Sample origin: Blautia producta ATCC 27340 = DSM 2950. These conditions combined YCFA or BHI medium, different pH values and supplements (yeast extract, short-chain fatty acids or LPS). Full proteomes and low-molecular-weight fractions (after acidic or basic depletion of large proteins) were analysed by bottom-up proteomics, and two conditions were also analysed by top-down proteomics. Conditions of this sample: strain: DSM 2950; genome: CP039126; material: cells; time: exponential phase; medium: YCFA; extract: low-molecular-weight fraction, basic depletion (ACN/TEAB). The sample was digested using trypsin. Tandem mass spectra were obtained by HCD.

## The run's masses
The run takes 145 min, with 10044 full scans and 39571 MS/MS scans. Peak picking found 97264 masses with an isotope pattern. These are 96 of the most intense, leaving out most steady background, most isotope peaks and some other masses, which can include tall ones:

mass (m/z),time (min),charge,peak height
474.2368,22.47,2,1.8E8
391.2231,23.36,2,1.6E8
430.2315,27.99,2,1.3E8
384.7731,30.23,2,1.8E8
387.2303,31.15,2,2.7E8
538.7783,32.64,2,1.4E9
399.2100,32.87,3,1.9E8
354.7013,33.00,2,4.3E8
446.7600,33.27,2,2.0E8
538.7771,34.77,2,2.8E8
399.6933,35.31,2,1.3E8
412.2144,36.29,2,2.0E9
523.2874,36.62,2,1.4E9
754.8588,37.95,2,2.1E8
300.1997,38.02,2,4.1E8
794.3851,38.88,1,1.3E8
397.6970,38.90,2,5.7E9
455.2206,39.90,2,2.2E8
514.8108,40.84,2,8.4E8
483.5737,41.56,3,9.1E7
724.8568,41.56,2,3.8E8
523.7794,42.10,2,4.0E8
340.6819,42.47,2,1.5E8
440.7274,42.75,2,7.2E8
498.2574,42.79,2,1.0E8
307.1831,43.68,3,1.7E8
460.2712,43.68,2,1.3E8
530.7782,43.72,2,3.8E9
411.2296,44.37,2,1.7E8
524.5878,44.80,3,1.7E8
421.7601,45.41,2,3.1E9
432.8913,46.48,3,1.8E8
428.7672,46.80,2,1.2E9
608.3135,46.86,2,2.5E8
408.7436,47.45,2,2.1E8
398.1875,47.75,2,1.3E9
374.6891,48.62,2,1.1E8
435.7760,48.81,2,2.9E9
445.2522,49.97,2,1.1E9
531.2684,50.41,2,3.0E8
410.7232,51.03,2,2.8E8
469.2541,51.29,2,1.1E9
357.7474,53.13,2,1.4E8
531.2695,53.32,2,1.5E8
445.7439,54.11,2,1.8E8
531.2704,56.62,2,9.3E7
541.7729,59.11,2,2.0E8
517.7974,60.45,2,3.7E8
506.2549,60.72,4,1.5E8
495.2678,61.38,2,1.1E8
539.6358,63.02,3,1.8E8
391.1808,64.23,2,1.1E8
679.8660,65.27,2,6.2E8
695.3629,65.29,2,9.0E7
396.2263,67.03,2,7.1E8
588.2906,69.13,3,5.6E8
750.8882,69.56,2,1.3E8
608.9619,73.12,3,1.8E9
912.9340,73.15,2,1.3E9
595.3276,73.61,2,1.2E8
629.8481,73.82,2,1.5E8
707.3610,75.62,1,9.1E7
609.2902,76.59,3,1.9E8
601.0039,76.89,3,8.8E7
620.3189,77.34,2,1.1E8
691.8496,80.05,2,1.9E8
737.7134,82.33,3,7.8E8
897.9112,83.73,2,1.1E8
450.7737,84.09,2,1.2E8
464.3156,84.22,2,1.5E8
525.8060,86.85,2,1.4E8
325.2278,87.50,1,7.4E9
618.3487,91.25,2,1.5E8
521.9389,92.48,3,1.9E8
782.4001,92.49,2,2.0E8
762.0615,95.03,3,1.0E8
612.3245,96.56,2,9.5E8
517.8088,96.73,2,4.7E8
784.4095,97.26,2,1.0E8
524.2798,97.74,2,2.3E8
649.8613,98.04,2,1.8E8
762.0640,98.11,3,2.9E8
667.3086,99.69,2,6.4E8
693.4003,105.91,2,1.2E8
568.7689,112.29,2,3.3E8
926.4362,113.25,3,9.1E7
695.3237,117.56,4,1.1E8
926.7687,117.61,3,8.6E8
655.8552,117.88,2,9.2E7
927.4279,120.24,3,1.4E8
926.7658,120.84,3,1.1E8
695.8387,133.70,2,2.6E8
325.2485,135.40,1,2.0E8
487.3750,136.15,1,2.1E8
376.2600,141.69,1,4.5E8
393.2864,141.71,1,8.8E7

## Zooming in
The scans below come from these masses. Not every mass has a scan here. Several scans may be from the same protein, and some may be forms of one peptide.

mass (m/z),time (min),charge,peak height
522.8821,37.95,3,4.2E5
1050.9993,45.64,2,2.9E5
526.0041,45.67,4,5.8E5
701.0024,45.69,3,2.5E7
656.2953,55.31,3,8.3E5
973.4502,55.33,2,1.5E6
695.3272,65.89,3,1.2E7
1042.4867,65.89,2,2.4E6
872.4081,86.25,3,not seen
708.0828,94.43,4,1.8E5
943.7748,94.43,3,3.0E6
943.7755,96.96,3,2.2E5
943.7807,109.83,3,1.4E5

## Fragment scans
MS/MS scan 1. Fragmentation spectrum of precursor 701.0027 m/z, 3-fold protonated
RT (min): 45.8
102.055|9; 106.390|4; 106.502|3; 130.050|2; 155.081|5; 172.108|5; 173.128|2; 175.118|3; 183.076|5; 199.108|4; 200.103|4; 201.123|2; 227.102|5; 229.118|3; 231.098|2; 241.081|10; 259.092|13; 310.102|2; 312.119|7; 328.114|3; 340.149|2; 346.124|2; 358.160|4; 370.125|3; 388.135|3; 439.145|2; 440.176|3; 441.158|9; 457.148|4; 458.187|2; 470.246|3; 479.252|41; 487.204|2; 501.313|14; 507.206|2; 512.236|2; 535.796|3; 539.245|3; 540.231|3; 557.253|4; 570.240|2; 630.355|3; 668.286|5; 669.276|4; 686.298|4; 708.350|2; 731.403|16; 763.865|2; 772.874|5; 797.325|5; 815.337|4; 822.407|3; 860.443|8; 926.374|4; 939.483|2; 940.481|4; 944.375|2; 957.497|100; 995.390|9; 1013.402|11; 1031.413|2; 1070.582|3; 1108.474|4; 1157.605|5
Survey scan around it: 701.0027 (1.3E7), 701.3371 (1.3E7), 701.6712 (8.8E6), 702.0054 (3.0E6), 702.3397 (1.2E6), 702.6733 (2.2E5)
Assignments:
  175.118 y1
  501.313 y4
  630.355 y5
  731.403 y6
  860.443 y7
  957.497 y8
  479.252 y8^2
  1070.582 y9
  535.796 y9^2
  1157.605 y10
  708.350 y12^2
  772.874 y13^2
  822.407 y14^2
  200.103 b2
  458.187 b4
  557.253 b5
  686.298 b6
  815.337 b7
  944.375 b8
  1031.413 b9
  939.483 y8-H2O
  470.246 y8-H2O^2
  763.865 y13-H2O^2
  183.076 b2-NH3
  312.119 b3-NH3
  440.176 b4-H2O
  441.158 b4-NH3
  539.245 b5-H2O
  540.231 b5-NH3
  668.286 b6-H2O
  669.276 b6-NH3
  797.325 b7-H2O
  926.374 b8-H2O
  1013.402 b9-H2O
  172.108 a2
  173.128 internal SI-CO
  199.108 internal PT
  201.123 internal SI
  227.102 internal PE
  229.118 internal EV
  231.098 internal ET
  241.081 internal EE-H2O
  259.092 internal EE
  328.114 internal EES-H2O
  340.149 internal EEV-H2O
  346.124 internal EES
  358.160 internal EEV
  370.125 internal EEE-H2O
  388.135 internal EEE
  487.204 internal EEVE
  102.055 imm. E
Call: QAEEVEEESIPETEPTKR, secure
From: Phage protein (GXM18_17895, A0ABX6JED9)

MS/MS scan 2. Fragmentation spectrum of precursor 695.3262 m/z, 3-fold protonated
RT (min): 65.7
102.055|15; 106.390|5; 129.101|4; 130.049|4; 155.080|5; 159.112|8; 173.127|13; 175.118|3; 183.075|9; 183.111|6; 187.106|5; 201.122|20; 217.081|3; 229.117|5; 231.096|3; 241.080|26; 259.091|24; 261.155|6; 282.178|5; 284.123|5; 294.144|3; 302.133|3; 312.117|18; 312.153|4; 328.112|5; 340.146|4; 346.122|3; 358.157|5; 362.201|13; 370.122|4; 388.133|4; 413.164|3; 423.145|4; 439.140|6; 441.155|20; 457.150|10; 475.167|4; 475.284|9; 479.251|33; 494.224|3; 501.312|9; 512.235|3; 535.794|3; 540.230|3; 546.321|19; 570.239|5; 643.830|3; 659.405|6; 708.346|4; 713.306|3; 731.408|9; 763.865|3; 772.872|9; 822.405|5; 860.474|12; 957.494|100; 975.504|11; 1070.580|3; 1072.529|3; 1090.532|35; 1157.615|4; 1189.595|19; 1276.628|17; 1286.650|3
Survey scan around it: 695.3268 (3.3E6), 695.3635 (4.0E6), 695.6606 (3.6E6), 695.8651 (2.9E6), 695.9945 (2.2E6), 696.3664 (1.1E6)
Relative to scan 1, this peptide measures about 17.03 Da lighter. Shared peaks include scan 1's y8, y8^2, y9, y9^2, y10, y12^2, y13^2 and y14^2. Moved by the same mass: scan 1's b2 to 183.075, b4 to 441.155, b5 to 540.230.
Assignments:
  175.118 y1
  501.312 y4
  731.408 y6
  957.494 y8
  479.251 y8^2
  1070.580 y9
  535.794 y9^2
  1157.615 y10
  1286.650 y11
  643.830 y11^2
  708.346 y12^2
  772.872 y13^2
  822.405 y14^2
  183.075 b2
  312.117 b3
  441.155 b4
  540.230 b5
  763.865 y13-H2O^2
  423.145 b4-H2O
  155.080 a2
  284.123 a3
  413.164 a4
  512.235 a5
  217.081 internal ES
  229.117 internal EV
  231.096 internal ET
  241.080 internal EE-H2O
  259.091 internal EE
  328.112 internal EES-H2O
  340.146 internal EEV-H2O
  346.122 internal EES
  358.157 internal EEV
  370.122 internal EEE-H2O
  388.133 internal EEE
  475.167 internal EEES
  102.055 imm. E
Call: [Gln->pyro-Glu]-QAEEVEEESIPETEPTKR, secure
From: Phage protein (GXM18_17895, A0ABX6JED9)
Another precursor seems to contribute: ISVDDSNIALTNK/2 at m/z 695.36, with b2 201.122, y2 261.155, y3 362.201, y4 475.284, y5 546.321, y6 659.405, y8 860.474, y9 975.504, y10 1090.532, y11 1189.595, y12 1276.628

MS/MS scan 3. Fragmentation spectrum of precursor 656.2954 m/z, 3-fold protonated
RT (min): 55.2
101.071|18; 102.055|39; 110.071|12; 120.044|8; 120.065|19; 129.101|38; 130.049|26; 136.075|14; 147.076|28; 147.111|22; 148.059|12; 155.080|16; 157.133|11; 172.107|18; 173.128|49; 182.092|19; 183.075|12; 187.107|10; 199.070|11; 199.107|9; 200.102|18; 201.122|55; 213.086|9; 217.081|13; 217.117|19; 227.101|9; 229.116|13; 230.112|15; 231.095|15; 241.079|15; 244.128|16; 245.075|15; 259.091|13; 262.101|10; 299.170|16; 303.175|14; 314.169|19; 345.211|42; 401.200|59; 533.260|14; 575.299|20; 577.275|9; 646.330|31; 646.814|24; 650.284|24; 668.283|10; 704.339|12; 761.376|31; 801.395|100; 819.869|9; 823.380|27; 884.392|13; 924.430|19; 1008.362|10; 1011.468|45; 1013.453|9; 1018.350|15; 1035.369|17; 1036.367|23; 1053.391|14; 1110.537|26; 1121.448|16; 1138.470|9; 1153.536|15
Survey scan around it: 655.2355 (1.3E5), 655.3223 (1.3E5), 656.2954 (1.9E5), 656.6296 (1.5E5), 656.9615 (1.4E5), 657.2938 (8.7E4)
Assignments:
  147.111 y1
  345.211 y3
  575.299 y5
  704.339 y6
  801.395 y7
  401.200 y7^2
  819.869 y14^2
  884.392 y15^2
  200.102 b2
  1053.391 b9
  129.101 y1-H2O
  229.116 y4-NH3^2
  182.092 b2-H2O
  183.075 b2-NH3
  1035.369 b9-H2O
  1036.367 b9-NH3
  101.071 a1
  172.107 a2
  650.284 precursor-H2O^3
  102.055 imm. E
Call: QAEEVEEESIPETEPTK with a sodium ion in place of a proton (+21.982 Da); the site is not settled, probable
From: Phage protein (GXM18_17895, A0ABX6JED9)

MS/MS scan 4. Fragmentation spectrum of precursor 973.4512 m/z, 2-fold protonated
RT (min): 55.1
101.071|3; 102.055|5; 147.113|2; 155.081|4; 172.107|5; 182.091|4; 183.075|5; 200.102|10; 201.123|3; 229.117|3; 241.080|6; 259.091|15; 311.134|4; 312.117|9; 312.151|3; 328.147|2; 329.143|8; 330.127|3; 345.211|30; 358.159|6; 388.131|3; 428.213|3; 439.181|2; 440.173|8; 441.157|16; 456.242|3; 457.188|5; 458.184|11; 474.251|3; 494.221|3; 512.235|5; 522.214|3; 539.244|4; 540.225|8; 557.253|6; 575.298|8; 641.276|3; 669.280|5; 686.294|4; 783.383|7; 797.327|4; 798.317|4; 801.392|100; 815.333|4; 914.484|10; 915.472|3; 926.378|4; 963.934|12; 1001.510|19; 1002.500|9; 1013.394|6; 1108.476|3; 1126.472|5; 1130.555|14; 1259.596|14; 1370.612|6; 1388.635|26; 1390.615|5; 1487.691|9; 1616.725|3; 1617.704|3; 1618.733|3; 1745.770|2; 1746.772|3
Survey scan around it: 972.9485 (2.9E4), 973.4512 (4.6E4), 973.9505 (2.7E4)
Assignments:
  147.113 y1
  345.211 y3
  474.251 y4
  575.298 y5
  801.392 y7
  914.484 y8
  1001.510 y9
  1130.555 y10
  1259.596 y11
  1388.635 y12
  1487.691 y13
  1616.725 y14
  1745.770 y15
  200.102 b2
  329.143 b3
  458.184 b4
  557.253 b5
  686.294 b6
  815.333 b7
  456.242 y4-H2O
  783.383 y7-H2O
  182.091 b2-H2O
  183.075 b2-NH3
  311.134 b3-H2O
  312.117 b3-NH3
  440.173 b4-H2O
  441.157 b4-NH3
  539.244 b5-H2O
  540.225 b5-NH3
  797.327 b7-H2O
  798.317 b7-NH3
  926.378 b8-H2O
  1013.394 b9-H2O
  1126.472 b10-H2O
  101.071 a1
  172.107 a2
  963.934 precursor-H2O^2
  201.123 internal SI
  229.117 internal EV
  241.080 internal EE-H2O
  259.091 internal EE
  328.147 internal PET
  330.127 internal AEE
  358.159 internal EEV
  388.131 internal EEE
  457.188 internal PETE
  102.055 imm. E
  1746.772 y15+i
Call: QAEEVEEESIPETEPTK isolated at M+1, secure
From: Phage protein (GXM18_17895, A0ABX6JED9)

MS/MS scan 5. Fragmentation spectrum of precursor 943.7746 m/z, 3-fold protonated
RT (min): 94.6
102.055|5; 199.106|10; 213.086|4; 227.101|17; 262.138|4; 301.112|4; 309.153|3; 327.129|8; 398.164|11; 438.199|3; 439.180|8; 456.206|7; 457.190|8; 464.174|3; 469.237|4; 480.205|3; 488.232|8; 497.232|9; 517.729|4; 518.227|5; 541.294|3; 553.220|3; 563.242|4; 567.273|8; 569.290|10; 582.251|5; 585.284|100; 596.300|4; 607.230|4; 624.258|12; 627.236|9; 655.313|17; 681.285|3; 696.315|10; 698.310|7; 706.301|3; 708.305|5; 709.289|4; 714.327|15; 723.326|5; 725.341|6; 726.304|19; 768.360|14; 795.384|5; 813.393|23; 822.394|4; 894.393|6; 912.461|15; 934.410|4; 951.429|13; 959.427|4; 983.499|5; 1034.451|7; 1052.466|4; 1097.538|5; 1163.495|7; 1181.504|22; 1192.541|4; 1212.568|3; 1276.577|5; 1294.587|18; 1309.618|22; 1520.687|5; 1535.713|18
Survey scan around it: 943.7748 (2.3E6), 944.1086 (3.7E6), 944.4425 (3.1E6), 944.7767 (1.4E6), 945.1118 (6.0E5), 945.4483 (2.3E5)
Assignments:
  262.138 y2
  488.232 y4
  585.284 y5
  714.327 y6
  813.393 y7
  912.461 y8
  983.499 y9
  1097.538 y10
  1212.568 y11
  1309.618 y12
  655.313 y12^2
  1535.713 y14
  768.360 y14^2
  563.242 b5
  726.304 b6
  894.393 b8
  1052.466 b10
  1181.504 b11
  1294.587 b12
  1520.687 b14
  567.273 y5-H2O
  696.315 y6-H2O
  795.384 y7-H2O
  1034.451 b10-H2O
  1163.495 b11-H2O
  1276.577 b12-H2O
  698.310 a6
  199.106 internal PE-CO
  213.086 internal PD
  227.101 internal PE
  301.112 internal N[Deamidated]GQ
  327.129 internal PDN
  398.164 internal PDNA
  439.180 internal PEPD
  456.206 internal PAGTE
  464.174 internal N[Deamidated]GQY
  497.232 internal PDNAV
  553.220 internal PEPDN
  569.290 internal PAGTEI
  596.300 internal PDNAVV
  624.258 internal PEPDNA
  102.055 imm. E
Call: VN[Deamidated]GQYYPAGTEIPEPDNAVVEPPEDK, probable or VNGQ[Deamidated]YYPAGTEIPEPDNAVVEPPEDK, outside chance
From: Phage protein (GXM18_17895, A0ABX6JED9)

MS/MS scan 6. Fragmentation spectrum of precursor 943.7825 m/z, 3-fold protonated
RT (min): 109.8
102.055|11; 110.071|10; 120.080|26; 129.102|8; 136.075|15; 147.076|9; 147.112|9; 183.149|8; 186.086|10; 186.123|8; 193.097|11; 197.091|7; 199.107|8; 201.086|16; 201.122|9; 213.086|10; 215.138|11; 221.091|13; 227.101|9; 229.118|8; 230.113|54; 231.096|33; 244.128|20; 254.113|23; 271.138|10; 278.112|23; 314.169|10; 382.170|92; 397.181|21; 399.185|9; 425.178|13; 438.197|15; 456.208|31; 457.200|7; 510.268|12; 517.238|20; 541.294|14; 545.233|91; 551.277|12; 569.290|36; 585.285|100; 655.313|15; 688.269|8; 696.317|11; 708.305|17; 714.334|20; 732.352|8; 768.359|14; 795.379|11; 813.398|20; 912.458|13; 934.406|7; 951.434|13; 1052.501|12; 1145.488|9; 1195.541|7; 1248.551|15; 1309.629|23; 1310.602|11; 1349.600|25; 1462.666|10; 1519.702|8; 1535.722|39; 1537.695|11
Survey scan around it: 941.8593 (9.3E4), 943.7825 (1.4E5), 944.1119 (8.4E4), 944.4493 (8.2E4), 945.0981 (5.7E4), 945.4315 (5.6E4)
Assignments:
  147.112 y1
  585.285 y5
  714.334 y6
  813.398 y7
  912.458 y8
  1309.629 y12
  655.313 y12^2
  1535.722 y14
  768.359 y14^2
  1052.501 y20^2
  271.138 b3
  1519.702 b14
  129.102 y1-H2O
  244.128 y2-H2O
  696.317 y6-H2O
  795.379 y7-H2O
  1195.541 y11-NH3
  197.091 b2-NH3
  254.113 b3-NH3
  382.170 b4-NH3
  545.233 b5-NH3
  708.305 b6-NH3
  186.123 a2
  186.086 internal GQ
  199.107 internal PE-CO
  201.122 internal VE-CO
  213.086 internal PD
  227.101 internal PE
  229.118 internal VE
  230.113 internal AGT
  231.096 internal TE
  456.208 internal PAGTE
  569.290 internal PAGTEI
  102.055 imm. E
  136.075 imm. Y
Call: VNGQYYPAGTEIPEPDNAVVEPPEDK isolated at M+1, probable
From: Phage protein (GXM18_17895, A0ABX6JED9)

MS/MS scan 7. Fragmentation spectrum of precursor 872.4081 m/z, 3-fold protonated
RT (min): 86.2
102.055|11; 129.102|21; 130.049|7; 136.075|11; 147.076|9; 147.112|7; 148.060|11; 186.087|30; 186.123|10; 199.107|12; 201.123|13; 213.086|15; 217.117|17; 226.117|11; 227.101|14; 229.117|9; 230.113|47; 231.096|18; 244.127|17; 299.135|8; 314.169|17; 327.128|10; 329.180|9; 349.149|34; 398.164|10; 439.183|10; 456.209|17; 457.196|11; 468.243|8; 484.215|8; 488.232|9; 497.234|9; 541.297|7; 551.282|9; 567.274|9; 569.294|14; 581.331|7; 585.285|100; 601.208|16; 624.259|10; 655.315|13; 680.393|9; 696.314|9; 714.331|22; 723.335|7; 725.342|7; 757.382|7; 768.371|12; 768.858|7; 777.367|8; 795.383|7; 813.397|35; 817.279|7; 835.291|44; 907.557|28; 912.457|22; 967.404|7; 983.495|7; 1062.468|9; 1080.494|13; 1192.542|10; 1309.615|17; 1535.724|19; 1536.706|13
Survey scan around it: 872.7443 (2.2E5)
Compared with scan 5, the neutral mass is about 214.10 Da lighter. The peaks in common include scan 5's y6, y7, y8, y9, y12, y12^2, y14 and y14^2. Moved by the same mass: that scan's b5 to 349.149 (b3 here), b11 to 967.404 (b9 here), b12 to 1080.494 (b10 here).
Assignments:
  147.112 y1
  488.232 y4
  585.285 y5
  714.331 y6
  813.397 y7
  912.457 y8
  983.495 y9
  1309.615 y12
  655.315 y12^2
  1535.724 y14
  768.371 y14^2
  186.087 b2
  349.149 b3
  967.404 b9
  1080.494 b10
  129.102 y1-H2O
  244.127 y2-H2O
  567.274 y5-H2O
  696.314 y6-H2O
  795.383 y7-H2O
  199.107 internal PE-CO
  201.123 internal VE-CO
  213.086 internal PD
  226.117 internal PAG
  227.101 internal PE
  229.117 internal VE
  230.113 internal AGT
  231.096 internal TE
  327.128 internal PDN
  398.164 internal PDNA
  439.183 internal PEPD
  456.209 internal PAGTE
  497.234 internal PDNAV
  569.294 internal PAGTEI
  624.259 internal PEPDNA
  102.055 imm. E
  136.075 imm. Y
Call: GQYYPAGTEIPEPDNAVVEPPEDK, secure
From: Phage protein (GXM18_17895, A0ABX6JED9)

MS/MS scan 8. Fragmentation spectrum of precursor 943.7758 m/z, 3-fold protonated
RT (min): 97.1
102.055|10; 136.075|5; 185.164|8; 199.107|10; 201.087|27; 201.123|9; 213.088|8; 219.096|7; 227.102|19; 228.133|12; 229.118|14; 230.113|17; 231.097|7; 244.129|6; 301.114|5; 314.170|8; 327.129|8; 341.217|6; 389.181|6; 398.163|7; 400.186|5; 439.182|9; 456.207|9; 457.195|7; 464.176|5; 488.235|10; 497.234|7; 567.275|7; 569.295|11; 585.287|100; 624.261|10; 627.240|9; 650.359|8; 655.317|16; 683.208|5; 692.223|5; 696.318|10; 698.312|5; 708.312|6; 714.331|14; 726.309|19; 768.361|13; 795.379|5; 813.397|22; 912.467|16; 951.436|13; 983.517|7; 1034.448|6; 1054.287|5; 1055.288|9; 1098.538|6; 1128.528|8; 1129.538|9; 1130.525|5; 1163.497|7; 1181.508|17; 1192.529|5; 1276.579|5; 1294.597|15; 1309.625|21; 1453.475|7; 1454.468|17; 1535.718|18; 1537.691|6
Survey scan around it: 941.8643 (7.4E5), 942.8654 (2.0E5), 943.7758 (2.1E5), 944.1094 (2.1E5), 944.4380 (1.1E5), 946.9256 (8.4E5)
Same precursor as scan 5, but 3 min later. The peaks in common include that scan's y6, y7, y8, y9, y12, y12^2, y14 and y14^2.
Assignments:
  488.235 y4
  585.287 y5
  714.331 y6
  813.397 y7
  912.467 y8
  983.517 y9
  1309.625 y12
  655.317 y12^2
  1535.718 y14
  768.361 y14^2
  400.186 b4
  726.309 b6
  1181.508 b11
  1294.597 b12
  567.275 y5-H2O
  696.318 y6-H2O
  795.379 y7-H2O
  1034.448 b10-H2O
  1163.497 b11-H2O
  1276.579 b12-H2O
  244.129 a3
  698.312 a6
  199.107 internal PE-CO
  201.123 internal VE-CO
  213.088 internal PD
  227.102 internal PE
  229.118 internal VE
  230.113 internal AGT
  231.097 internal TE
  301.114 internal N[Deamidated]GQ
  327.129 internal PDN
  389.181 internal YPAG
  439.182 internal PEPD
  456.207 internal PAGTE
  464.176 internal N[Deamidated]GQY
  497.234 internal PDNAV
  569.295 internal PAGTEI
  624.261 internal PEPDNA
  102.055 imm. E
  136.075 imm. Y
Call: VN[Deamidated]GQYYPAGTEIPEPDNAVVEPPEDK, favoured or VNGQ[Deamidated]YYPAGTEIPEPDNAVVEPPEDK, outside chance
From: Phage protein (GXM18_17895, A0ABX6JED9)

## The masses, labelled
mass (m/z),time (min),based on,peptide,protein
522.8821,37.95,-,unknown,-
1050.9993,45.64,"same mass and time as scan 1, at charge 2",QAEEVEEESIPETEPTKR,Phage protein (A0ABX6JED9)
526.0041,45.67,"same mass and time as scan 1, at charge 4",QAEEVEEESIPETEPTKR,Phage protein (A0ABX6JED9)
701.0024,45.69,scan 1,QAEEVEEESIPETEPTKR,Phage protein (A0ABX6JED9)
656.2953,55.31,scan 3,"QAEEVEEESIPETEPTK plus a sodium ion in place of a proton (+21.982 Da), site not determined",Phage protein (A0ABX6JED9)
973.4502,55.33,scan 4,QAEEVEEESIPETEPTK isolated at M+1,Phage protein (A0ABX6JED9)
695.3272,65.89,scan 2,[Gln->pyro-Glu]-QAEEVEEESIPETEPTKR,Phage protein (A0ABX6JED9)
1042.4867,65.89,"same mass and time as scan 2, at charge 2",[Gln->pyro-Glu]-QAEEVEEESIPETEPTKR,Phage protein (A0ABX6JED9)
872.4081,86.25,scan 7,GQYYPAGTEIPEPDNAVVEPPEDK,Phage protein (A0ABX6JED9)
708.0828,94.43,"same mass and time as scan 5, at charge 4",VN[Deamidated]GQYYPAGTEIPEPDNAVVEPPEDK (site uncertain),Phage protein (A0ABX6JED9)
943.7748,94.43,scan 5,VN[Deamidated]GQYYPAGTEIPEPDNAVVEPPEDK (site uncertain),Phage protein (A0ABX6JED9)
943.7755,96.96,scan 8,VN[Deamidated]GQYYPAGTEIPEPDNAVVEPPEDK (site uncertain),Phage protein (A0ABX6JED9)
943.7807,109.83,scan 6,VNGQYYPAGTEIPEPDNAVVEPPEDK isolated at M+1,Phage protein (A0ABX6JED9)

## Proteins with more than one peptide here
- Scans 1, 2, 3, 4, 5, 6, 7 and 8: 4 peptides of Phage protein (GXM18_17895, A0ABX6JED9). These scans cover residues 9-52 of its 60 residues.